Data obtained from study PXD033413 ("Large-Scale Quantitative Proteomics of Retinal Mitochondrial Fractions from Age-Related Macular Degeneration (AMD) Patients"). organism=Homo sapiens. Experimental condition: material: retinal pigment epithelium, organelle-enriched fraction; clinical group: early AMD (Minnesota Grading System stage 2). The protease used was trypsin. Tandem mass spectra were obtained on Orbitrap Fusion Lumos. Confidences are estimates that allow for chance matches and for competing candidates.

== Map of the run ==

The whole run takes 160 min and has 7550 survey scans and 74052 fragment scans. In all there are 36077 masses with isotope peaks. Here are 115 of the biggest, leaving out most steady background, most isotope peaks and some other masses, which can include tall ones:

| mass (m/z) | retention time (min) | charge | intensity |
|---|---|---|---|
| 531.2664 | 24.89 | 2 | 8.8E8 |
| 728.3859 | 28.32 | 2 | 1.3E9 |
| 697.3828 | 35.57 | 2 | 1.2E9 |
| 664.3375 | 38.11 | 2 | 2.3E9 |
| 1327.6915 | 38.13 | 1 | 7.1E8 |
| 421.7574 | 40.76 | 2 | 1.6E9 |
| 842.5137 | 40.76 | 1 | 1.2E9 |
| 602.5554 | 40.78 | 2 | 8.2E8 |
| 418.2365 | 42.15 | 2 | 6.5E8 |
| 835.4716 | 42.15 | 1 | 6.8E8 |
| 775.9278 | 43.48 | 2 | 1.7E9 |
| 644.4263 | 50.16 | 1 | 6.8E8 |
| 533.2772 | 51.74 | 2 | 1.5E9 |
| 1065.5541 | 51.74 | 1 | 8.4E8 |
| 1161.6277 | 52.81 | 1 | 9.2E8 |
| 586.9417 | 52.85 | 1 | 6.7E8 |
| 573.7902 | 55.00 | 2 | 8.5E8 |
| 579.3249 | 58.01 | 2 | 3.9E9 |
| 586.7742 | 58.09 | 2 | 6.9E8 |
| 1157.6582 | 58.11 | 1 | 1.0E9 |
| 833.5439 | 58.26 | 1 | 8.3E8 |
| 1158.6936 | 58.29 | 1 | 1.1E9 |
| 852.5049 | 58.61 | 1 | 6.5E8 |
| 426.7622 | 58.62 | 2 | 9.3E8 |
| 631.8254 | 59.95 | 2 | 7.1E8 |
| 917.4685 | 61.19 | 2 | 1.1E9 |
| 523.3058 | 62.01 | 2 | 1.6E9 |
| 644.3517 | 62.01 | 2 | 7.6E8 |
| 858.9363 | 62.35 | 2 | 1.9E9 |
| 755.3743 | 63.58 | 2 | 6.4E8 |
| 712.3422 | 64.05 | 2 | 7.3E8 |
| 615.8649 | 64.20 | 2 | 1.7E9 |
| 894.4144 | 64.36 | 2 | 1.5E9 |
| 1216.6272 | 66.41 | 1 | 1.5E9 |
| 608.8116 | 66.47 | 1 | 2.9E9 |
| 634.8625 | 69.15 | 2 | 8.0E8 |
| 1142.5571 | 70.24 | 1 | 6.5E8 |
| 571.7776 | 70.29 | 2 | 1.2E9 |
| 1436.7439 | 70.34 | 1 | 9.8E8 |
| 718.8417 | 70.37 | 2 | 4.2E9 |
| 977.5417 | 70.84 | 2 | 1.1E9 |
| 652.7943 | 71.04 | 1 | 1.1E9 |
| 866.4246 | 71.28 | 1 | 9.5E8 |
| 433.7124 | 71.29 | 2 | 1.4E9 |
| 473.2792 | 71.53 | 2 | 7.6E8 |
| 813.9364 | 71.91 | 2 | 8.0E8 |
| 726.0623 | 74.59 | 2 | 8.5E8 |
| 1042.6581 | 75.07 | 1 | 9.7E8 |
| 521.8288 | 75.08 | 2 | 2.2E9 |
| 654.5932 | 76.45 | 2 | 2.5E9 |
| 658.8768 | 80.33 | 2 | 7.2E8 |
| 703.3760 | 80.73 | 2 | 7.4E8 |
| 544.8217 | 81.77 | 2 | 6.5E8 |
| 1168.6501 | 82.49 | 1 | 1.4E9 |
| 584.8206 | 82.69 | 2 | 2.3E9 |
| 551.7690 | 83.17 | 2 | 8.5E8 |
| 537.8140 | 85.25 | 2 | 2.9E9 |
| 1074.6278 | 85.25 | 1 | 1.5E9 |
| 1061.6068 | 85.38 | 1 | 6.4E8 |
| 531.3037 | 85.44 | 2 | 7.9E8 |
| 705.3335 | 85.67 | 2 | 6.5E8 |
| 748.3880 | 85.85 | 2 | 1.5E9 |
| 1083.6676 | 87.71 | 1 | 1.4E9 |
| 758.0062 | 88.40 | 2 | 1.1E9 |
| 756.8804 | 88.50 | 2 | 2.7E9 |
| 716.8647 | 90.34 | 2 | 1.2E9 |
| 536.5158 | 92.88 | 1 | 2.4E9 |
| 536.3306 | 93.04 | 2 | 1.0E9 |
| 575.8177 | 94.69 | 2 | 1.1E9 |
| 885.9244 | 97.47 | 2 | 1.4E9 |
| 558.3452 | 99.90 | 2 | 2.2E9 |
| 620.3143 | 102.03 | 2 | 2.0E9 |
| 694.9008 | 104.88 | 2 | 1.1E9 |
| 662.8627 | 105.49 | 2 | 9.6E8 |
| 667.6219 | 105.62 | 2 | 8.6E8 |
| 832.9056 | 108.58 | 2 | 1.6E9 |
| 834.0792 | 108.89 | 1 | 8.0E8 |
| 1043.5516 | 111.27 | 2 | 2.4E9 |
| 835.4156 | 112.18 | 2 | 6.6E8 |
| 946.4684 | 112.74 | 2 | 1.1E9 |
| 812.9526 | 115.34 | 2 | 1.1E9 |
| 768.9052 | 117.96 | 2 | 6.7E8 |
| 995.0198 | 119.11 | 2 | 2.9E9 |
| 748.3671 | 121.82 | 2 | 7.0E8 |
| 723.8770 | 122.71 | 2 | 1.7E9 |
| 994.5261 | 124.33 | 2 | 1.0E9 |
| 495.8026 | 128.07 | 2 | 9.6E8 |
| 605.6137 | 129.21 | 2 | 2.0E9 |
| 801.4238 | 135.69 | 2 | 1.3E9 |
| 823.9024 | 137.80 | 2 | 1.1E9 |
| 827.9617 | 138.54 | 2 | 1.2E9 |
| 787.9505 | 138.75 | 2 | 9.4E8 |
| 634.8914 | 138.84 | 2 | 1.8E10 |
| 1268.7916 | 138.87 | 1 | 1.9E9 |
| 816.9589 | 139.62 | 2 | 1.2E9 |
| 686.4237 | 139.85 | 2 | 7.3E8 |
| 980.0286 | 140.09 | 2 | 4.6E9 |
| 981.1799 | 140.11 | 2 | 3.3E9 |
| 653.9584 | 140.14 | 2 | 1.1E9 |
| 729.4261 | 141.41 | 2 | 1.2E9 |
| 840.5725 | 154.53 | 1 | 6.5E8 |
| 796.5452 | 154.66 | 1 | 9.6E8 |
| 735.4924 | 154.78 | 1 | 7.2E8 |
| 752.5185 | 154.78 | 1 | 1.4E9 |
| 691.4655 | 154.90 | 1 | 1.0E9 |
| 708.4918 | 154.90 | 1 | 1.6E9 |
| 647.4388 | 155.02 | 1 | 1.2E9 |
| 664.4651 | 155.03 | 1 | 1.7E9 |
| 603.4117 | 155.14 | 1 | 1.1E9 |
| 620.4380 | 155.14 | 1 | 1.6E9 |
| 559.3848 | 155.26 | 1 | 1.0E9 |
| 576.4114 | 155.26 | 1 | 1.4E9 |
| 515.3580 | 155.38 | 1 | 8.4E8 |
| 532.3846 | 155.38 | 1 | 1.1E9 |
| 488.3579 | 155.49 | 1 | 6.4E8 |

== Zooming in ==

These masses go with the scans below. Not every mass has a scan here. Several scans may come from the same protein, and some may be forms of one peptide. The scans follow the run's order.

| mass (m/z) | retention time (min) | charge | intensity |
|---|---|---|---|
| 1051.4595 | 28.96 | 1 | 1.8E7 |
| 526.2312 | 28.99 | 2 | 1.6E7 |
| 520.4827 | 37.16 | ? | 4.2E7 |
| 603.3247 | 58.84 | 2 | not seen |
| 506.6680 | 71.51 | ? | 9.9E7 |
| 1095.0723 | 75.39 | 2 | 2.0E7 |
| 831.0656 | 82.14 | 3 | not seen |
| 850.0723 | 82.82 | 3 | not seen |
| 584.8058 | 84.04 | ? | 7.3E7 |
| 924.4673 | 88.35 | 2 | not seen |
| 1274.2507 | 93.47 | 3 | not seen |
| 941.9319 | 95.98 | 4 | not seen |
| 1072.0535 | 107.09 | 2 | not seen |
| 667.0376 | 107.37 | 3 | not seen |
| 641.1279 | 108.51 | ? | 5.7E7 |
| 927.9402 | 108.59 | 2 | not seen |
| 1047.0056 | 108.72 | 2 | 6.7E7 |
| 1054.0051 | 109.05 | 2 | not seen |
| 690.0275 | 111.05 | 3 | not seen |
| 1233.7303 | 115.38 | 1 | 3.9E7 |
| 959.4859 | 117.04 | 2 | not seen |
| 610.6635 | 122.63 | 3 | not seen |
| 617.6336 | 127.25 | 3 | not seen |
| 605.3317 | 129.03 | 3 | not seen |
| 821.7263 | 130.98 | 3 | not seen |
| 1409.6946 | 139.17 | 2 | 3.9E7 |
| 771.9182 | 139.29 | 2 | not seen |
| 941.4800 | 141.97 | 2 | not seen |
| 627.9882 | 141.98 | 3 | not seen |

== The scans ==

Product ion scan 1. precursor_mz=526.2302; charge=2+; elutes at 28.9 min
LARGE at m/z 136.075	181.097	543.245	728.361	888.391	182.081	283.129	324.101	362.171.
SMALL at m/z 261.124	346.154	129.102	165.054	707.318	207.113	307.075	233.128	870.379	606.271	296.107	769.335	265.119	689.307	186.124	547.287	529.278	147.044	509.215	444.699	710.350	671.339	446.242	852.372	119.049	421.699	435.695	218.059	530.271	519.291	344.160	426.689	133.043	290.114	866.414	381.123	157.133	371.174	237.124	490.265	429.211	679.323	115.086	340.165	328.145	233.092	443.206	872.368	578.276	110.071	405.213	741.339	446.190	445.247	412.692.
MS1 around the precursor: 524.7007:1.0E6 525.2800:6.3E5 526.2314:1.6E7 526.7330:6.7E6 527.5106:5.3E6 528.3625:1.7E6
Rank 1: YC[+57.0215]GKPYTY
Assignment confidence: 0.99
Not ruled out: nothing close
From: Retinoid isomerohydrolase (RPE65, Q16518)
Interpreted peaks: [(136.08, "immonium Y"), (543.25, "y4"), (728.36, "y6"), (888.39, "y7"), (182.08, "y1"), (283.13, "y2"), (324.10, "b2"), (362.17, "internal PYT"), (261.12, "internal PY"), (346.15, "internal C[+57.0215]GK"), (233.13, "internal PY-CO"), (870.38, "b7"), (606.27, "b5"), (296.11, "a2"), (769.34, "b6"), (265.12, "y2-H2O"), (186.12, "internal GK"), (509.22, "b4"), (444.70, "y7^2"), (710.35, "y6-H2O"), (671.34, "y5"), (446.24, "internal GKPY"), (852.37, "b7-H2O"), (435.70, "b7^2"), (218.06, "internal C[+57.0215]G"), (344.16, "internal PYT-H2O"), (426.69, "b7-H2O^2"), (133.04, "immonium C(cam)"), (381.12, "b3"), (490.27, "internal KPYT"), (443.21, "internal C[+57.0215]GKP"), (578.28, "a5"), (741.34, "a6"), (446.19, "y3")]

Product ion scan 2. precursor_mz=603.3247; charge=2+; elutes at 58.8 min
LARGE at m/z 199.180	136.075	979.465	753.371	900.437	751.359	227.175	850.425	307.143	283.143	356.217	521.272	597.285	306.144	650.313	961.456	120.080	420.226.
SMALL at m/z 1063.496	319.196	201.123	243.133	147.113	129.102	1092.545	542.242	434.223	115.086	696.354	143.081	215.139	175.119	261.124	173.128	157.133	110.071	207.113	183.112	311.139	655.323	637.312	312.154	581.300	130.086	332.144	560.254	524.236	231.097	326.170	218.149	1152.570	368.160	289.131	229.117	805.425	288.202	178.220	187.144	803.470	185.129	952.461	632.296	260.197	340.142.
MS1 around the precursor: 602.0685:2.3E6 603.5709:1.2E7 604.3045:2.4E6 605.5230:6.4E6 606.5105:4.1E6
Rank 1: LIEVTETIC[+57.0215]K
Assignment confidence: 0.99
Not ruled out: nothing close
From: Protein canopy homolog 3 (CNPY3, Q9BT09)
Interpreted peaks: [(199.18, "a2"), (979.47, "y8"), (751.36, "y6"), (227.18, "b2"), (850.43, "y7"), (307.14, "y2"), (356.22, "b3"), (521.27, "y4"), (650.31, "y5"), (961.46, "y8-H2O"), (420.23, "y3"), (201.12, "internal VT"), (243.13, "internal IE"), (147.11, "y1"), (129.10, "y1-H2O"), (1092.55, "y9"), (215.14, "internal TI"), (173.13, "internal VT-CO"), (183.11, "internal VT-H2O"), (130.09, "y1-NH3"), (332.14, "internal TET"), (231.10, "internal TE"), (289.13, "y2-H2O"), (229.12, "internal EV"), (187.14, "internal TI-CO"), (632.30, "y5-H2O")]

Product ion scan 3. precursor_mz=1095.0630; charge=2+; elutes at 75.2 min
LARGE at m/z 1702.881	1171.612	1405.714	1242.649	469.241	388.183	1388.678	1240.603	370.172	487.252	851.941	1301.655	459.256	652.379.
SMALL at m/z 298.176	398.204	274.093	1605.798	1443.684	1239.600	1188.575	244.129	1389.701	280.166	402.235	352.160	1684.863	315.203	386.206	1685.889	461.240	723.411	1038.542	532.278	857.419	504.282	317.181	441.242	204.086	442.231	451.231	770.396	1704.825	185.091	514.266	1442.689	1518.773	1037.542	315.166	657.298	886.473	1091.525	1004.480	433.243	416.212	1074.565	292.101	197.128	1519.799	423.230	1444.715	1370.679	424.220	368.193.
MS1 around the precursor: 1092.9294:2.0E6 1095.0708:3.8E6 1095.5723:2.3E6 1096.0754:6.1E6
Rank 1: AATSGVPSIYAPSTYAHLSPAK
Assignment confidence: 0.99
Not ruled out: nothing close
From: Lipolysis-stimulated lipoprotein receptor (LSR, Q86X29)
Interpreted peaks: [(1702.88, "y16"), (1171.61, "y11"), (1405.71, "y13"), (1242.65, "y12"), (469.24, "b6-H2O"), (388.18, "b5"), (1388.68, "y13-NH3"), (370.17, "b5-H2O"), (487.25, "b6"), (851.94, "y16^2"), (459.26, "a6"), (652.38, "y6"), (298.18, "y3-NH3"), (244.13, "b3"), (402.24, "y4"), (1684.86, "y16-H2O"), (315.20, "y3"), (461.24, "internal PSIY"), (723.41, "y7"), (532.28, "internal PSIYA"), (185.09, "internal PS"), (657.30, "internal PSTYAH"), (886.47, "y8"), (1074.57, "y10"), (197.13, "internal VP")]

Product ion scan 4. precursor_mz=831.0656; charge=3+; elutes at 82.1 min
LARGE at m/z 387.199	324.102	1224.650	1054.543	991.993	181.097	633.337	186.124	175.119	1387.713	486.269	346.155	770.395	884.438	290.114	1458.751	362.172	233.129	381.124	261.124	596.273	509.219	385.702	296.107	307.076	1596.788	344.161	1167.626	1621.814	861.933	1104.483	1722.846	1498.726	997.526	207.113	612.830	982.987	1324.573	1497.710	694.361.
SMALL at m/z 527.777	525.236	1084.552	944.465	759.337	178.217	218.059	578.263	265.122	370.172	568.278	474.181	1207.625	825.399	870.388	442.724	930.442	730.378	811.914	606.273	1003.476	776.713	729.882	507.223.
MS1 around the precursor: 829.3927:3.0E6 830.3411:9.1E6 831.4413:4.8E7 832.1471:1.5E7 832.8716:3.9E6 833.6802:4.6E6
Relative to scan 1, the neutral mass is about 1439.73 Da heavier. The peaks in common include that scan's b2, b3, b4, b5 and b7. Shifted by that mass: that scan's y1 to 1621.81 (y14 here).
Rank 1: YC[+57.0215]GKPYTYAYGLGLNHFVPDR
Assignment confidence: 0.99
Not ruled out: nothing close
From: Retinoid isomerohydrolase (RPE65, Q16518)
Interpreted peaks: [(387.20, "y3"), (324.10, "b2"), (1224.65, "y11"), (1054.54, "y9"), (991.99, "y17^2"), (633.34, "y5"), (186.12, "internal GK"), (175.12, "y1"), (1387.71, "y12"), (486.27, "y4"), (346.16, "internal C[+57.0215]GK"), (770.40, "y6"), (884.44, "y7"), (1458.75, "y13"), (362.17, "internal PYT"), (233.13, "internal PY-CO"), (381.12, "b3"), (261.12, "internal PY"), (596.27, "internal PYTYA"), (509.22, "b4"), (385.70, "y6^2"), (296.11, "a2"), (344.16, "internal PYT-H2O"), (1167.63, "y10"), (1621.81, "y14"), (861.93, "y15^2"), (1104.48, "b9"), (997.53, "y8"), (612.83, "y11^2"), (982.99, "y17-H2O^2"), (1324.57, "b11"), (694.36, "y12^2"), (527.78, "y9^2"), (525.24, "internal PYTY"), (1084.55, "y19^2"), (759.34, "internal PYTYAY"), (218.06, "internal C[+57.0215]G"), (370.17, "y3-NH3"), (1207.63, "y11-NH3"), (825.40, "p-NH3^3"), (870.39, "b7"), (442.72, "y7^2"), (730.38, "y13^2 iso1"), (606.27, "b5"), (1003.48, "b17^2"), (776.71, "y20^3"), (729.88, "y13^2")]

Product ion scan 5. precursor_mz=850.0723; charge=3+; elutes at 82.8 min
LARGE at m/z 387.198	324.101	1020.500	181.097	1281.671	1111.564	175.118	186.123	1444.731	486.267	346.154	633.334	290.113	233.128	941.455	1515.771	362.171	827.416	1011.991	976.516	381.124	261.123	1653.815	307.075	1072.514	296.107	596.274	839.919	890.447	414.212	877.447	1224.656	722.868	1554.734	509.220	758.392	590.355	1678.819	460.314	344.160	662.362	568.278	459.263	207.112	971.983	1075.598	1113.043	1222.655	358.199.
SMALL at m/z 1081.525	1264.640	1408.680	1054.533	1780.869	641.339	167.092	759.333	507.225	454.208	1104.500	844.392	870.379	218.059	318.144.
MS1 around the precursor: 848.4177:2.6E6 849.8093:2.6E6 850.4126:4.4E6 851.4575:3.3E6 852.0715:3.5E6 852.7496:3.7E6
Against scan 4, the neutral mass is about 57.02 Da heavier. The peaks in common include that scan's b3, b4, b7, b9, y1, y3, y4 and y5. Shifted by that mass, divided by the ion's charge: that scan's y6 to 827.42, y6^2 to 414.21, y7 to 941.46, y8 to 1054.53, y9 to 1111.56.
Rank 1: YC[+57.0215]GKPYTYAYGLGLNH[+57.0215]FVPDR
Assignment confidence: 0.90
Not ruled out: nothing close
From: Retinoid isomerohydrolase (RPE65, Q16518)
Interpreted peaks: [(387.20, "y3"), (324.10, "b2"), (1020.50, "y17^2"), (1281.67, "y11"), (1111.56, "y9"), (175.12, "y1"), (186.12, "internal GK"), (1444.73, "y12"), (486.27, "y4"), (346.15, "internal C[+57.0215]GK"), (633.33, "y5"), (233.13, "internal PY-CO"), (941.46, "y7"), (1515.77, "y13"), (362.17, "internal PYT"), (827.42, "y6"), (1011.99, "y17-NH3^2"), (381.12, "b3"), (261.12, "internal PY"), (1072.51, "b18-H2O^2"), (296.11, "a2"), (596.27, "internal PYTYA"), (839.92, "y14^2"), (890.45, "y15^2"), (414.21, "y6^2"), (1224.66, "y10"), (722.87, "y12^2"), (509.22, "b4"), (758.39, "y13^2"), (1678.82, "y14"), (344.16, "internal PYT-H2O"), (971.98, "y16^2"), (1113.04, "y19^2"), (1081.53, "b18^2"), (1264.64, "y11-NH3"), (1054.53, "y8"), (641.34, "y11^2"), (759.33, "internal PYTYAY"), (1104.50, "b9"), (844.39, "p-NH3^3"), (870.38, "b7"), (218.06, "internal C[+57.0215]G")]

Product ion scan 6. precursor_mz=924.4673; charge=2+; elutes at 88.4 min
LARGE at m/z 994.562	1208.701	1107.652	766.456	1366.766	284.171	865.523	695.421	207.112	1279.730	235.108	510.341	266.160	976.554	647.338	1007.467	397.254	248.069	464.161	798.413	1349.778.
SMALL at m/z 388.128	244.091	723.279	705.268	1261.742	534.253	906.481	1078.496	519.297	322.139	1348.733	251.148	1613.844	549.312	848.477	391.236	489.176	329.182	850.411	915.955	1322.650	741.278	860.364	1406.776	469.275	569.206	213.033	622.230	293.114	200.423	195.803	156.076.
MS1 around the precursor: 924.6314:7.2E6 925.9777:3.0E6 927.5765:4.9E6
Rank 1: SFSC[+57.0215]SATLEVAGQLIHK
Assignment confidence: 0.99
Not ruled out: nothing close
From: Intercellular adhesion molecule 1 (ICAM1, P05362)
Interpreted peaks: [(994.56, "y9"), (1208.70, "y11"), (1107.65, "y10"), (766.46, "y7"), (1366.77, "y13"), (284.17, "y2"), (865.52, "y8"), (695.42, "y6"), (207.11, "a2"), (1279.73, "y12"), (235.11, "b2"), (510.34, "y4"), (266.16, "y2-H2O"), (976.55, "y9-H2O"), (397.25, "y3"), (248.07, "internal SC[+57.0215]"), (464.16, "b4-H2O"), (798.41, "y15-H2O^2"), (723.28, "b7-H2O"), (1261.74, "y12-H2O"), (322.14, "b3"), (251.15, "internal IH"), (1613.84, "y15"), (915.96, "p-NH3^2"), (741.28, "b7"), (569.21, "b5"), (622.23, "b6-H2O")]

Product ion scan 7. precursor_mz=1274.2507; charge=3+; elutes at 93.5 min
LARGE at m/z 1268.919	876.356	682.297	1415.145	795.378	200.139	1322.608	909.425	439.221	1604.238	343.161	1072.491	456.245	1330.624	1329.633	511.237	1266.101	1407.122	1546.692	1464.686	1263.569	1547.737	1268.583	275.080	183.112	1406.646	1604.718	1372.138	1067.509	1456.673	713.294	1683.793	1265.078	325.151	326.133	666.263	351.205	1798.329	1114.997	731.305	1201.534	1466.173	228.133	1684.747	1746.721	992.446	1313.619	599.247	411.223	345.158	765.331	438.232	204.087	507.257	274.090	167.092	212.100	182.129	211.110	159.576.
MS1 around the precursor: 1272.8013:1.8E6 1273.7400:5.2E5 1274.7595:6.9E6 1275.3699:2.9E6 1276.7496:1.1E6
Rank 1: QVDLC[+57.0215]NYVSVNGATAHPH[+57.0215]IENDGTVYNIGNC[+57.0215]FGK
Assignment confidence: 0.20
Not ruled out: QVDLC[+57.0215]NYVSVNGATAH[+57.0215]PHIENDGTVYNIGNC[+57.0215]FGK (0.20)
Localization is not certain.
From: Retinoid isomerohydrolase (RPE65, Q16518), if the peptide is right
Interpreted peaks (top candidate): [(1268.92, "p-NH3^3 iso1"), (876.36, "b7-NH3"), (682.30, "y6"), (1415.15, "y26^2"), (795.38, "y7"), (200.14, "a2"), (909.43, "y8"), (439.22, "b4-NH3"), (343.16, "b3"), (1072.49, "y9"), (456.25, "b4"), (1329.63, "y12"), (511.24, "y4"), (1464.69, "y27^2"), (1268.58, "p-NH3^3"), (275.08, "internal C[+57.0215]N"), (1406.65, "y26-NH3^2"), (1067.51, "b19^2"), (1456.67, "b26^2"), (713.29, "b6-NH3"), (1265.08, "y23^2"), (325.15, "b3-H2O"), (326.13, "b3-NH3"), (351.21, "y3"), (1115.00, "y19^2"), (228.13, "b2"), (992.45, "b8"), (599.25, "b5-NH3"), (438.23, "b4-H2O"), (211.11, "b2-NH3")]

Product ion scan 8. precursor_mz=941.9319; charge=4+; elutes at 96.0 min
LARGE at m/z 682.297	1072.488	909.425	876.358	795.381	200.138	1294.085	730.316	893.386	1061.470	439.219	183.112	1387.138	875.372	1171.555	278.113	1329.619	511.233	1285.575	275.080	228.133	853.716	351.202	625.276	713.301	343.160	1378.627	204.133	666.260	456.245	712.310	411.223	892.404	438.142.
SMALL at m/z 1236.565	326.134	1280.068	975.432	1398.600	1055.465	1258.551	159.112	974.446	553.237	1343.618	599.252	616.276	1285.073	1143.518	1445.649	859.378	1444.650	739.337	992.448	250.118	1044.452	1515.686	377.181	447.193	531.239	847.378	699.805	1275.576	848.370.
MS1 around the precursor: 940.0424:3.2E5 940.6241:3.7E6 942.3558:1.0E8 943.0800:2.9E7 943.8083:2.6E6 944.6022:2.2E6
Rank 1: QVDLC[+57.0215]NYVSVN[+0.9840]GATAHPHIENDGTVYNIGNC[+57.0215]FGK
Assignment confidence: 0.95
Not ruled out: nothing close
From: Retinoid isomerohydrolase (RPE65, Q16518)
Interpreted peaks: [(682.30, "y6"), (1072.49, "y9"), (909.43, "y8"), (876.36, "b7-NH3"), (795.38, "y7"), (200.14, "a2"), (1294.09, "y24^2"), (730.32, "b6"), (893.39, "b7"), (1061.47, "b9-H2O"), (439.22, "b4-NH3"), (1387.14, "y26^2"), (875.37, "b7-H2O"), (1171.56, "y10"), (278.11, "internal NY"), (1329.62, "y12"), (511.23, "y4"), (1285.58, "y24-NH3^2"), (275.08, "internal C[+57.0215]N"), (228.13, "b2"), (351.20, "y3"), (625.28, "y5"), (343.16, "b3"), (1378.63, "y26-NH3^2"), (204.13, "y2"), (456.25, "b4"), (712.31, "b6-H2O"), (892.40, "y8-NH3"), (438.14, "internal C[+57.0215]NY"), (1236.57, "y23^2"), (326.13, "b3-NH3"), (1055.47, "y9-NH3"), (974.45, "b8-H2O"), (1343.62, "y25^2"), (599.25, "b5-NH3"), (616.28, "b5"), (1285.07, "y24-H2O^2"), (1445.65, "y13 iso1"), (1444.65, "y13"), (992.45, "b8"), (250.12, "internal NY-CO"), (377.18, "internal NYV"), (1275.58, "b11-H2O")]

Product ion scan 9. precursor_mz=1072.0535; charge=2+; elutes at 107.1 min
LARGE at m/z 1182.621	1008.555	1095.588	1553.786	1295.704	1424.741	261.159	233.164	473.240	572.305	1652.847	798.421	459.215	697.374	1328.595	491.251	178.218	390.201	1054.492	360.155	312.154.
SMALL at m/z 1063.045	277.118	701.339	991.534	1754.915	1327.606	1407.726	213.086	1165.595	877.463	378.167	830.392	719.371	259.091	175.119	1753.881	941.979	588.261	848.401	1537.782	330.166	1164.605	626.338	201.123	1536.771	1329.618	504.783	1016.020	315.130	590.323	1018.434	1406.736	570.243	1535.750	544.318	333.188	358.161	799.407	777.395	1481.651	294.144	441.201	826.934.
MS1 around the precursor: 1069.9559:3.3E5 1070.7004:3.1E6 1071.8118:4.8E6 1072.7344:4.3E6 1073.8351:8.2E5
Rank 1: LFETVEELSSPLTAH[+57.0215]VTGR
Assignment confidence: 0.75
Not ruled out: nothing close
From: Retinoid isomerohydrolase (RPE65, Q16518), if the peptide is right
Interpreted peaks: [(1182.62, "y11"), (1008.56, "y9"), (1095.59, "y10"), (1553.79, "y14"), (1295.70, "y12"), (1424.74, "y13"), (261.16, "b2"), (233.16, "a2"), (473.24, "b4-H2O"), (572.31, "b5-H2O"), (1652.85, "y15"), (798.42, "y7"), (697.37, "y6"), (491.25, "b4"), (390.20, "b3"), (360.16, "internal FET-H2O"), (312.15, "internal ETV-H2O"), (1063.05, "p-H2O^2"), (277.12, "internal FE"), (701.34, "b6-H2O"), (991.53, "y9-NH3"), (1407.73, "y13-NH3"), (1165.60, "y11-NH3"), (877.46, "y16^2"), (378.17, "internal FET"), (830.39, "b7-H2O"), (719.37, "b6"), (259.09, "internal EE"), (175.12, "y1"), (1753.88, "y16"), (941.98, "y17^2"), (848.40, "b7"), (1537.78, "y14-NH3 iso1"), (330.17, "internal ETV"), (1164.61, "y11-H2O"), (626.34, "y5"), (201.12, "internal TV"), (1536.77, "y14-NH3"), (504.78, "y9^2"), (590.32, "b5"), (1406.74, "y13-H2O"), (333.19, "y3"), (358.16, "internal VEE"), (777.40, "y14^2"), (826.93, "y15^2")]

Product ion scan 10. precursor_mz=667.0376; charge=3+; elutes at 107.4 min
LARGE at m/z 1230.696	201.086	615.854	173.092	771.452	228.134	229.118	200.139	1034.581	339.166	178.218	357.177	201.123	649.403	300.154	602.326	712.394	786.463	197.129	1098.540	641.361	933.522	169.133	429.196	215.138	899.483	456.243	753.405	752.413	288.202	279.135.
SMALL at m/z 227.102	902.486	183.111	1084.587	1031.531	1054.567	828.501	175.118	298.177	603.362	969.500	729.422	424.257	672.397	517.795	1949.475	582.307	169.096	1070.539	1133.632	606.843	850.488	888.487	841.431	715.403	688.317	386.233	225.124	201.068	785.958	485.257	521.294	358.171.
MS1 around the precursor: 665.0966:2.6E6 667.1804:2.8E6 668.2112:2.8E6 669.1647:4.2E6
Rank 1: AEVEINIPVTFHGLFK[+57.0215]K
Assignment confidence: 0.60
Not ruled out: AEVEINIPVTFHGLFKK[+57.0215] (0.10)
Localization is not certain.
From: Retinoid isomerohydrolase (RPE65, Q16518), if the peptide is right
Interpreted peaks (top candidate): [(1230.70, "y10"), (201.09, "b2"), (615.85, "y10^2"), (173.09, "a2"), (228.13, "internal IN"), (229.12, "internal EV"), (200.14, "internal IN-CO"), (1034.58, "y8"), (339.17, "internal EIN-H2O"), (357.18, "internal EIN"), (201.12, "internal VT"), (649.40, "y5"), (300.15, "b3"), (786.46, "y6"), (197.13, "internal PV"), (933.52, "y7"), (169.13, "internal PV-CO"), (429.20, "b4"), (456.24, "internal VEIN"), (183.11, "internal VT-H2O"), (298.18, "internal PVT"), (729.42, "y12^2"), (424.26, "internal NIPV"), (672.40, "y11^2"), (517.80, "y8^2"), (582.31, "internal PVTFH"), (1133.63, "y9"), (606.84, "y10-H2O^2"), (850.49, "y14^2"), (785.96, "y13^2")]

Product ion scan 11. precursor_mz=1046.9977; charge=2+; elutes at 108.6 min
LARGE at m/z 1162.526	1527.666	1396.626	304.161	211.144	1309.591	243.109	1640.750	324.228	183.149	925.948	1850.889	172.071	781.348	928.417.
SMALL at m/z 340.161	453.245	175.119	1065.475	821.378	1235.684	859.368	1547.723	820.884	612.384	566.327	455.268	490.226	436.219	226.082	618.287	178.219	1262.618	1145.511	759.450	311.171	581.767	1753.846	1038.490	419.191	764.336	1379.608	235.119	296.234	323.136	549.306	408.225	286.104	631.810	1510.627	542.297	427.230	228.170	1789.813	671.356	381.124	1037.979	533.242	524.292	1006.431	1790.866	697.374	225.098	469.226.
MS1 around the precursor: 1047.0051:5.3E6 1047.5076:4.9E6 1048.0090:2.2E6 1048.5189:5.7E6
Rank 1: NGAPIIMSFPHFYQADER
Assignment confidence: 0.99
Not ruled out: nothing close
From: Lysosome membrane protein 2 (SCARB2, Q14108)
Interpreted peaks: [(1162.53, "y9"), (1527.67, "y12"), (1396.63, "y11"), (304.16, "y2"), (211.14, "internal PI"), (1309.59, "y10"), (243.11, "b3"), (1640.75, "y13"), (324.23, "internal PII"), (183.15, "internal PI-CO"), (925.95, "y15^2"), (1850.89, "y15"), (172.07, "b2"), (781.35, "y6"), (928.42, "y7"), (340.16, "b4"), (453.25, "b5"), (175.12, "y1"), (1065.48, "y8"), (821.38, "y13^2 iso1"), (820.88, "y13^2"), (566.33, "b6"), (455.27, "internal PIIM"), (490.23, "y4"), (436.22, "b5-NH3"), (226.08, "b3-NH3"), (618.29, "y5"), (1145.51, "y9-NH3"), (581.77, "y9^2"), (1753.85, "y14"), (1038.49, "p-NH3^2"), (419.19, "y3"), (764.34, "y12^2"), (1379.61, "y11-NH3"), (235.12, "internal PH"), (323.14, "b4-NH3"), (549.31, "b6-NH3"), (542.30, "internal PIIMS"), (697.37, "b7"), (225.10, "b3-H2O")]

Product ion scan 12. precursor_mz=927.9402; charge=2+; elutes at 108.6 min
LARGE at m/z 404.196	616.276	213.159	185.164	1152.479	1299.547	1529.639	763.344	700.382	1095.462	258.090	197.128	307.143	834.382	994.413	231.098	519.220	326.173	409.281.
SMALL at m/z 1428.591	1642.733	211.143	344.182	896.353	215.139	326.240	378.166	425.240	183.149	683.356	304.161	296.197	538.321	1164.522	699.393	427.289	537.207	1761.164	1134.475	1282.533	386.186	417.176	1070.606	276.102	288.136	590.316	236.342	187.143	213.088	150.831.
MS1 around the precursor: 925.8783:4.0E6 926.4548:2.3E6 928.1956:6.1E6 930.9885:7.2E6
Rank 1: IVITEFGTC[+57.0215]AFPDPC[+57.0215]K
Assignment confidence: 0.99
Not ruled out: nothing close
From: Retinoid isomerohydrolase (RPE65, Q16518)
Interpreted peaks: [(404.20, "y3"), (616.28, "y5"), (213.16, "b2"), (185.16, "a2"), (1152.48, "y10"), (1299.55, "y11"), (1529.64, "y13"), (763.34, "y6"), (1095.46, "y9"), (258.09, "internal PC[+57.0215]"), (197.13, "internal IT-H2O"), (307.14, "y2"), (834.38, "y7"), (994.41, "y8"), (231.10, "internal TE"), (519.22, "y4"), (326.17, "internal ITE-H2O"), (409.28, "b4-H2O"), (1428.59, "y12"), (1642.73, "y14"), (344.18, "internal ITE"), (215.14, "internal IT"), (326.24, "b3"), (378.17, "internal TEF"), (538.32, "b5-H2O"), (427.29, "b4"), (1134.48, "y10-H2O"), (1282.53, "y11-NH3"), (386.19, "y3-H2O"), (187.14, "internal IT-CO"), (213.09, "internal PD")]

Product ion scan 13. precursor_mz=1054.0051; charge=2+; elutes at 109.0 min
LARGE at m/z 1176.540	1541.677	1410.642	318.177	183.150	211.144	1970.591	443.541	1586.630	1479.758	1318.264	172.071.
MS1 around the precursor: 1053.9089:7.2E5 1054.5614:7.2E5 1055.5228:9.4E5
Rank 1: NGAPIIMSFPHFYQADE[+14.0157]R
Assignment confidence: 0.30
Not ruled out: NGAPIIMSFPHFYQADER[+14.0157] (0.10)
Localization is not certain.
From: Lysosome membrane protein 2 (SCARB2, Q14108), if the peptide is right
Interpreted peaks (top candidate): [(1176.54, "y9"), (1541.68, "y12"), (1410.64, "y11"), (318.18, "y2"), (183.15, "internal PI-CO"), (211.14, "internal PI"), (172.07, "b2")]

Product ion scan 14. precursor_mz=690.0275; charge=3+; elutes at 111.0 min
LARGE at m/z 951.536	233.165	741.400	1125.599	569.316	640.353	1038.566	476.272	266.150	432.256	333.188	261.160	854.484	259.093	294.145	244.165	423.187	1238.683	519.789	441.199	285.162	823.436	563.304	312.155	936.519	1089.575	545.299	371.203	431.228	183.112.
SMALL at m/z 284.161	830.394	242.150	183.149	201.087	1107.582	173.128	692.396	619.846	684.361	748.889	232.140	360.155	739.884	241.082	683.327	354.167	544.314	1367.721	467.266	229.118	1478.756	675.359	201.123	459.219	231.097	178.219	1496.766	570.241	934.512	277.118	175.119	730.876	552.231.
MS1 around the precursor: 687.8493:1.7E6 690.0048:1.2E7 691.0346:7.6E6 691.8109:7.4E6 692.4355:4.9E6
Rank 1: no peptide assigned

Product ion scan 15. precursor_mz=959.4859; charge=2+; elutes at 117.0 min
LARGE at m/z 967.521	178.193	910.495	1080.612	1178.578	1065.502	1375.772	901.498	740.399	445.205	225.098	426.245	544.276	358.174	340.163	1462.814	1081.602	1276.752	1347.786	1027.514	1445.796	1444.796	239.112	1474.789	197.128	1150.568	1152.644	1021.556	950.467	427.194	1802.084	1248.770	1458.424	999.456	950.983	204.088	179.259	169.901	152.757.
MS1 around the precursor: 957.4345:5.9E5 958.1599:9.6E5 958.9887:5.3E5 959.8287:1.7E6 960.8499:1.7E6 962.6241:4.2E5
Rank 1: SRLS[+79.9663]AIEIDIPVVSHTT
Assignment confidence: 0.60
Not ruled out: S[+79.9663]RLSAIEIDIPVVSHTT (0.35)
Localization is not certain.
From: Claudin-12 (CLDN12, P56749)
Interpreted peaks (top candidate): [(967.52, "b9-H3PO4"), (910.50, "p-H3PO4^2"), (1080.61, "b10-H3PO4"), (1178.58, "b10"), (1065.50, "b9"), (740.40, "y7"), (445.21, "y4"), (225.10, "internal SH"), (426.25, "b4-H3PO4"), (544.28, "y5"), (358.17, "y3"), (340.16, "y3-H2O"), (1462.81, "b14-H3PO4"), (1081.60, "y10"), (197.13, "internal PV"), (950.47, "b8"), (427.19, "y4-H2O"), (950.98, "p-NH3^2")]

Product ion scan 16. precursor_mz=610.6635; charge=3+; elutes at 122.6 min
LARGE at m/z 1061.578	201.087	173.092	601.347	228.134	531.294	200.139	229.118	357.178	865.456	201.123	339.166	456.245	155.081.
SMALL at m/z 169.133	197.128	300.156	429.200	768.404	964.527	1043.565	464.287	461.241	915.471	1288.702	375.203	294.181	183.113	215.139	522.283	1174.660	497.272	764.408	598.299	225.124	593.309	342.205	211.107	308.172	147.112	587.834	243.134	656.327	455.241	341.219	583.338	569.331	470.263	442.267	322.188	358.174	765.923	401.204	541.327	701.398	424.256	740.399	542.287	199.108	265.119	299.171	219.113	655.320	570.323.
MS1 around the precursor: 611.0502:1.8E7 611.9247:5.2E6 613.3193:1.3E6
Rank 1: no confident match

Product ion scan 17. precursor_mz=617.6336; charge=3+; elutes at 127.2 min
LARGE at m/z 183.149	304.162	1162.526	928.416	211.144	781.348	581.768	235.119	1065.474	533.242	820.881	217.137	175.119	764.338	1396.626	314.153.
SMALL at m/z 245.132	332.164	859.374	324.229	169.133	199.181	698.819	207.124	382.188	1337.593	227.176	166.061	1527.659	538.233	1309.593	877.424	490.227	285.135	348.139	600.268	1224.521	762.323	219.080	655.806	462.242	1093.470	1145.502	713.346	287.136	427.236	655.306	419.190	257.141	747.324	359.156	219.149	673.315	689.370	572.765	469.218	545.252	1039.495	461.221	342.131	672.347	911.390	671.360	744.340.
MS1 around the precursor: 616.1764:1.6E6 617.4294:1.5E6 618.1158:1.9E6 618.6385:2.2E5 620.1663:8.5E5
Against scan 11, this peptide measures about 242.10 Da lighter. Shared peaks include that scan's y8, y9, y9^2, y10, y11, y12, y12^2 and y13^2. Moved by the same mass: scan 11's b5 to 211.14 (b2 here), b6 to 324.23 (b3 here).
Rank 1: PIIMSFPHFYQADER
Assignment confidence: 0.99
Not ruled out: nothing close
From: Lysosome membrane protein 2 (SCARB2, Q14108)
Interpreted peaks: [(183.15, "a2"), (304.16, "y2"), (1162.53, "y9"), (928.42, "y7"), (211.14, "b2"), (781.35, "y6"), (581.77, "y9^2"), (235.12, "internal PH"), (1065.47, "y8"), (533.24, "y8^2"), (820.88, "y13^2"), (217.14, "internal IM-CO"), (175.12, "y1"), (764.34, "y12^2"), (1396.63, "y11"), (314.15, "internal IMS-H2O"), (245.13, "internal IM"), (332.16, "internal IMS"), (324.23, "b3"), (199.18, "internal II-CO"), (698.82, "y11^2"), (207.12, "internal PH-CO"), (382.19, "internal FPH"), (227.18, "internal II"), (1527.66, "y12"), (1309.59, "y10"), (877.42, "y14^2"), (490.23, "y4"), (285.14, "internal HF"), (219.08, "internal MS"), (655.81, "y10^2 iso1"), (462.24, "b8^2"), (1145.50, "y9-NH3"), (287.14, "y2-NH3"), (655.31, "y10^2"), (419.19, "y3"), (257.14, "internal HF-CO"), (673.32, "internal PHFYQ"), (689.37, "b6"), (572.77, "y9-H2O^2"), (469.22, "internal SFPH"), (545.25, "internal PHFY"), (911.39, "y7-NH3"), (671.36, "b6-H2O")]

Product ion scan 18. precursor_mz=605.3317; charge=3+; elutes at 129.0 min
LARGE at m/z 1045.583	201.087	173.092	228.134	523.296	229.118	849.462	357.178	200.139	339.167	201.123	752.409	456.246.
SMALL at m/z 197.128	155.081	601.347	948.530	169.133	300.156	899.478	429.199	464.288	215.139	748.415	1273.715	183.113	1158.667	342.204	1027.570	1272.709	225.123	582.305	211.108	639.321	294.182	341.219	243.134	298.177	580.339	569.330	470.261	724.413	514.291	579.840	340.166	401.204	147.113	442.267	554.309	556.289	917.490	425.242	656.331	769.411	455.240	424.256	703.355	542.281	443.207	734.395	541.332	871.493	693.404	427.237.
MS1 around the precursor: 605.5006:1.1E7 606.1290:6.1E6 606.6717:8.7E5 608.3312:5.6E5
Rank 1: AEVEINIPVTFHGLFK
Assignment confidence: 0.99
Not ruled out: nothing close
From: Retinoid isomerohydrolase (RPE65, Q16518)
Interpreted peaks: [(1045.58, "y9"), (201.09, "b2"), (173.09, "a2"), (228.13, "internal IN"), (523.30, "y9^2"), (229.12, "internal EV"), (849.46, "y7"), (357.18, "internal EIN"), (200.14, "internal IN-CO"), (339.17, "internal EIN-H2O"), (201.12, "internal VT"), (456.25, "internal VEIN"), (197.13, "internal PV"), (601.35, "y5"), (948.53, "y8"), (169.13, "internal PV-CO"), (300.16, "b3"), (429.20, "b4"), (464.29, "y4"), (215.14, "internal EI-CO"), (748.42, "y6"), (1273.72, "y11 iso1"), (183.11, "internal VT-H2O"), (1158.67, "y10"), (342.20, "internal VEI"), (1027.57, "y9-H2O"), (1272.71, "y11"), (225.12, "internal EI-H2O"), (582.31, "internal PVTFH"), (211.11, "internal EV-H2O"), (294.18, "y2"), (341.22, "internal INI"), (243.13, "internal EI"), (298.18, "internal PVT"), (580.34, "y10^2 iso1"), (470.26, "internal EINI"), (514.29, "y9-H2O^2"), (579.84, "y10^2"), (401.20, "a4"), (147.11, "y1"), (656.33, "b6"), (769.41, "b7"), (455.24, "internal FHGL"), (424.26, "internal NIPV"), (542.28, "b5"), (443.21, "internal TFHG"), (693.40, "y12^2")]

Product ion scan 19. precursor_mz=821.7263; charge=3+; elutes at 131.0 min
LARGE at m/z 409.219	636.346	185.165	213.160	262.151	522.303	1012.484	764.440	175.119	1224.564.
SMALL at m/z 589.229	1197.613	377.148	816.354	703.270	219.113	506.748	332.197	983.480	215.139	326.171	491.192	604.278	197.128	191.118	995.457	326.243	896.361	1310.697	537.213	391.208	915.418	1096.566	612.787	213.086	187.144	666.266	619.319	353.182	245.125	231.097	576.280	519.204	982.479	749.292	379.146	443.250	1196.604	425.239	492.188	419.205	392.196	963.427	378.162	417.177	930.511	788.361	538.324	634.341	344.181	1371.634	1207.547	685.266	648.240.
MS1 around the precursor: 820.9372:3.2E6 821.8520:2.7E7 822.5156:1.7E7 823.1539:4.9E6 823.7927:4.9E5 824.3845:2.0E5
Against scan 12, this peptide measures about 608.29 Da heavier. Shared peaks include scan 12's b2 and b3. Moved by the same mass: scan 12's y3 to 1012.48 (y8 here), y5 to 1224.56 (y10 here), y6 to 1371.63 (y11 here).
Rank 1: IVITEFGTC[+57.0215]AFPDPC[+47.9847]KNIFSR
Assignment confidence: 0.80
Not ruled out: nothing close
From: Retinoid isomerohydrolase (RPE65, Q16518), if the peptide is right
Interpreted peaks: [(409.22, "y3"), (636.35, "y5"), (185.17, "a2"), (213.16, "b2"), (262.15, "y2"), (522.30, "y4"), (1012.48, "y8"), (764.44, "y6"), (175.12, "y1"), (1224.56, "y10"), (589.23, "internal PDPC[+47.9847]K"), (377.15, "internal PC[+47.9847]K"), (703.27, "internal PDPC[+47.9847]KN"), (219.11, "internal AF"), (506.75, "y8^2"), (215.14, "internal IT"), (326.17, "internal ITE-H2O"), (491.19, "internal PC[+47.9847]KN"), (604.28, "y10-NH3^2"), (197.13, "internal IT-H2O"), (191.12, "internal AF-CO"), (995.46, "y8-NH3"), (326.24, "b3"), (391.21, "y3-H2O"), (612.79, "y10^2"), (213.09, "internal PD"), (187.14, "internal IT-CO"), (619.32, "y5-NH3"), (245.13, "y2-NH3"), (231.10, "internal TE"), (443.25, "internal VITE"), (392.20, "y3-NH3"), (538.32, "b5-H2O"), (344.18, "internal ITE"), (1371.63, "y11"), (1207.55, "y10-NH3")]

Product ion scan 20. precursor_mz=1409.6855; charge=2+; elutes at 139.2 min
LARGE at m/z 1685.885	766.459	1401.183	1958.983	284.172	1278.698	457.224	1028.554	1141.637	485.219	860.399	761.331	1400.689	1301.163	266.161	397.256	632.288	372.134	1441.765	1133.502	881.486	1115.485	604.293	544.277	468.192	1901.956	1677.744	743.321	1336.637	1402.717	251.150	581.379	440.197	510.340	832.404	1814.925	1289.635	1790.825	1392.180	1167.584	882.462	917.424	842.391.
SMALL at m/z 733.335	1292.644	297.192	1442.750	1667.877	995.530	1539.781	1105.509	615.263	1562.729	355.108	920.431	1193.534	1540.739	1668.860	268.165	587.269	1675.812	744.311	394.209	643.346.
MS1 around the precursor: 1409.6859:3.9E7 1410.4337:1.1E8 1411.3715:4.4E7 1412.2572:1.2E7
Rank 1: C[+57.0215]GPGLFEVGSEPFYHLFDGQALLHK
Assignment confidence: 0.99
Not ruled out: nothing close
From: Retinoid isomerohydrolase (RPE65, Q16518)
Interpreted peaks: [(1685.89, "y14"), (766.46, "y7"), (1401.18, "p-NH3^2"), (1958.98, "y17"), (284.17, "y2"), (1278.70, "y11"), (457.22, "a5"), (1028.55, "y9"), (1141.64, "y10"), (485.22, "b5"), (860.40, "b8"), (761.33, "b7"), (1400.69, "p-H2O^2"), (1301.16, "y23^2"), (266.16, "y2-H2O"), (397.26, "y3"), (632.29, "b6"), (372.13, "b4"), (1441.77, "y12"), (1133.50, "b11"), (881.49, "y8"), (1115.49, "b11-H2O"), (604.29, "a6"), (544.28, "internal PGLFE"), (1901.96, "y16"), (1677.74, "b15"), (743.32, "b7-H2O"), (1336.64, "b24^2"), (251.15, "internal HL"), (581.38, "y5"), (510.34, "y4"), (832.40, "a8"), (1814.93, "y15"), (1790.83, "b16"), (1167.58, "y20^2"), (917.42, "b9"), (842.39, "b8-H2O"), (733.34, "a7"), (1292.64, "y23-NH3^2"), (1667.88, "y14-H2O"), (1668.86, "y14-NH3"), (268.17, "internal PGL"), (643.35, "internal PGLFEV")]

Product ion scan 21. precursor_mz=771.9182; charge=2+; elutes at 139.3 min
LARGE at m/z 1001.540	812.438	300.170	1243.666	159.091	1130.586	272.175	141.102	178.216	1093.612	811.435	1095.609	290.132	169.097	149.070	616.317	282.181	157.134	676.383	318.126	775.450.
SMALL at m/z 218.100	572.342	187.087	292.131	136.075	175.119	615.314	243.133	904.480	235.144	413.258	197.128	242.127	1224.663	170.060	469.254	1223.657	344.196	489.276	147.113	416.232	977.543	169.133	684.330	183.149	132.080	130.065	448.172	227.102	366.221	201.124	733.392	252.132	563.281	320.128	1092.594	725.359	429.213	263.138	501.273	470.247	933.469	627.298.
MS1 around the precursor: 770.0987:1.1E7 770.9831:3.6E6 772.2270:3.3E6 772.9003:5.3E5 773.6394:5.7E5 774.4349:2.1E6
Rank 1: IWLEPEVLFSGPR
Assignment confidence: 0.99
Not ruled out: nothing close
From: Retinoid isomerohydrolase (RPE65, Q16518)
Interpreted peaks: [(1001.54, "y9"), (300.17, "b2"), (1243.67, "y11"), (159.09, "immonium W"), (1130.59, "y10"), (272.18, "y2"), (676.38, "y6"), (775.45, "y7"), (292.13, "internal FSG"), (175.12, "y1"), (243.13, "internal LE"), (904.48, "y8"), (413.26, "b3"), (416.23, "y4"), (227.10, "internal EP"), (429.21, "internal WLE"), (501.27, "y9^2")]

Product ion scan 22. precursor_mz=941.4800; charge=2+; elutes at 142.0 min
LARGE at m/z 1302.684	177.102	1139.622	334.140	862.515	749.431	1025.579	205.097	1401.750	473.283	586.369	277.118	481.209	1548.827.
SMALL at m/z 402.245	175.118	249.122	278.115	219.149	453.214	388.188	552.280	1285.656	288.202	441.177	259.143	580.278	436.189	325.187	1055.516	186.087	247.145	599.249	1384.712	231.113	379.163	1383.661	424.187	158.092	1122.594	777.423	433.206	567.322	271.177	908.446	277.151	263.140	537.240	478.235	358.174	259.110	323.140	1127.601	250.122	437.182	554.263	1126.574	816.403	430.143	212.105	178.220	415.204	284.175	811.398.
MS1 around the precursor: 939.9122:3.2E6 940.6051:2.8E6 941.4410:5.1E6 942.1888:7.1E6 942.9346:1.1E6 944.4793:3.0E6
Rank 1: GFEFVYNYLYLANLR
Assignment confidence: 0.99
Not ruled out: nothing close
From: Retinoid isomerohydrolase (RPE65, Q16518)
Interpreted peaks: [(1302.68, "y10"), (177.10, "a2"), (1139.62, "y9"), (334.14, "b3"), (862.52, "y7"), (749.43, "y6"), (1025.58, "y8"), (205.10, "b2"), (1401.75, "y11"), (473.28, "y4"), (586.37, "y5"), (277.12, "internal FE"), (481.21, "b4"), (1548.83, "y12"), (402.25, "y3"), (175.12, "y1"), (249.12, "internal FE-CO"), (278.12, "internal YN"), (219.15, "internal FV-CO"), (453.21, "a4"), (552.28, "a5"), (1285.66, "y10-NH3"), (288.20, "y2"), (441.18, "internal YNY"), (580.28, "b5"), (186.09, "internal AN"), (247.15, "internal FV"), (424.19, "internal FEF"), (158.09, "y1-NH3"), (1122.59, "y9-NH3"), (271.18, "y2-NH3"), (263.14, "internal VY"), (259.11, "internal FE-H2O"), (554.26, "internal YNYL")]

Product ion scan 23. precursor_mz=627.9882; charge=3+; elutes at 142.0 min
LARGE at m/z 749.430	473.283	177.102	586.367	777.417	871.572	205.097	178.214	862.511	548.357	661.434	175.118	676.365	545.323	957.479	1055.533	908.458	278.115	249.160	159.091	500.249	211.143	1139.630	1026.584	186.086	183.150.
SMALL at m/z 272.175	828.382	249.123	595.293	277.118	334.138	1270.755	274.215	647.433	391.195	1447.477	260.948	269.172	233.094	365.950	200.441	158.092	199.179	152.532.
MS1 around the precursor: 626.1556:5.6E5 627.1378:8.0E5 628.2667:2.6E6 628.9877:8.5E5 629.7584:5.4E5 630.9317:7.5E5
The same neutral mass as scan 22, in a different charge state and at about the same time. Shared peaks include that scan's b2, b3, y1, y4, y5, y6, y7 and y9.
Rank 1: GFEFVYNYLYLANLR
Assignment confidence: 0.99
Not ruled out: nothing close
From: Retinoid isomerohydrolase (RPE65, Q16518)
Interpreted peaks: [(749.43, "y6"), (473.28, "y4"), (177.10, "a2"), (586.37, "y5"), (205.10, "b2"), (862.51, "y7"), (175.12, "y1"), (278.12, "internal YN"), (1139.63, "y9"), (186.09, "internal AN"), (249.12, "internal FE-CO"), (277.12, "internal FE"), (334.14, "b3"), (391.20, "internal NYL"), (158.09, "y1-NH3")]

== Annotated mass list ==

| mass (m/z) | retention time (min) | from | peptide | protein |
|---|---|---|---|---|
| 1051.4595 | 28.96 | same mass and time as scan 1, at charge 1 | YC[+57.0215]GKPYTY | RPE65 |
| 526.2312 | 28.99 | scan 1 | YC[+57.0215]GKPYTY | RPE65 |
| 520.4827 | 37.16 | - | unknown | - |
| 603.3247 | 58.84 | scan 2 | LIEVTETIC[+57.0215]K | CNPY3 |
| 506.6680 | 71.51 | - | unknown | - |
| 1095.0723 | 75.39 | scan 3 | AATSGVPSIYAPSTYAHLSPAK | LSR |
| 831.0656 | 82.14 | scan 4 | YC[+57.0215]GKPYTYAYGLGLNHFVPDR | RPE65 |
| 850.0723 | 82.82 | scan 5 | YC[+57.0215]GKPYTYAYGLGLNH[+57.0215]FVPDR | RPE65 |
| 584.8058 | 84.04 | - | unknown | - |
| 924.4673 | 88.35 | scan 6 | SFSC[+57.0215]SATLEVAGQLIHK | ICAM1 |
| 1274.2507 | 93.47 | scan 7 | QVDLC[+57.0215]NYVSVNGATAHPH[+57.0215]IENDGTVYNIGNC[+57.0215]FGK (only a guess) | RPE65, if the peptide is right |
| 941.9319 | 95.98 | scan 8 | QVDLC[+57.0215]NYVSVN[+0.9840]GATAHPHIENDGTVYNIGNC[+57.0215]FGK | RPE65 |
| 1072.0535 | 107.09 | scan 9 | LFETVEELSSPLTAH[+57.0215]VTGR (uncertain) | RPE65, if the peptide is right |
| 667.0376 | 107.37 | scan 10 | AEVEINIPVTFHGLFK[+57.0215]K (uncertain) | RPE65, if the peptide is right |
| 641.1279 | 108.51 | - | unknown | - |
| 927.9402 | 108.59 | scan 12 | IVITEFGTC[+57.0215]AFPDPC[+57.0215]K | RPE65 |
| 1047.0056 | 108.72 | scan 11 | NGAPIIMSFPHFYQADER | SCARB2 |
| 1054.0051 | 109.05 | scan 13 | NGAPIIMSFPHFYQADE[+14.0157]R (only a guess) | SCARB2, if the peptide is right |
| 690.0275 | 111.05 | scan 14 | unknown | - |
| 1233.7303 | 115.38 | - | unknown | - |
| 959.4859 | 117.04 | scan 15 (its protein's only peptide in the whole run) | SRLS[+79.9663]AIEIDIPVVSHTT (site uncertain) | CLDN12 (rests on one peptide) |
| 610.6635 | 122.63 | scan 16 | unknown | - |
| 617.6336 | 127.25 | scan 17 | PIIMSFPHFYQADER | SCARB2 |
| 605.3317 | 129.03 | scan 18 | AEVEINIPVTFHGLFK | RPE65 |
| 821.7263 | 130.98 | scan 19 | IVITEFGTC[+57.0215]AFPDPC[+47.9847]KNIFSR (uncertain) | RPE65, if the peptide is right |
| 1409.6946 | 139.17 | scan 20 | C[+57.0215]GPGLFEVGSEPFYHLFDGQALLHK | RPE65 |
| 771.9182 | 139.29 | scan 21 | IWLEPEVLFSGPR | RPE65 |
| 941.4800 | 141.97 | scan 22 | GFEFVYNYLYLANLR | RPE65 |
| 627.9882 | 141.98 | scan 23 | GFEFVYNYLYLANLR | RPE65 |

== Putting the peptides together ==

- Scans 1, 4, 5, 8, 12, 18, 20, 21, 22 and 23: 8 peptides of Retinoid isomerohydrolase (RPE65, Q16518). These scans cover residues 45-69, 98-113, 165-198, 333-347, 401-413, 426-446 and 516-531 of its 533 residues. Scans 7, 9, 10 and 19 may belong here too.
- Scans 11 and 17: 2 peptides of Lysosome membrane protein 2 (SCARB2, Q14108). These scans cover residues 331-348 of its 478 residues. Scan 13 may belong here too.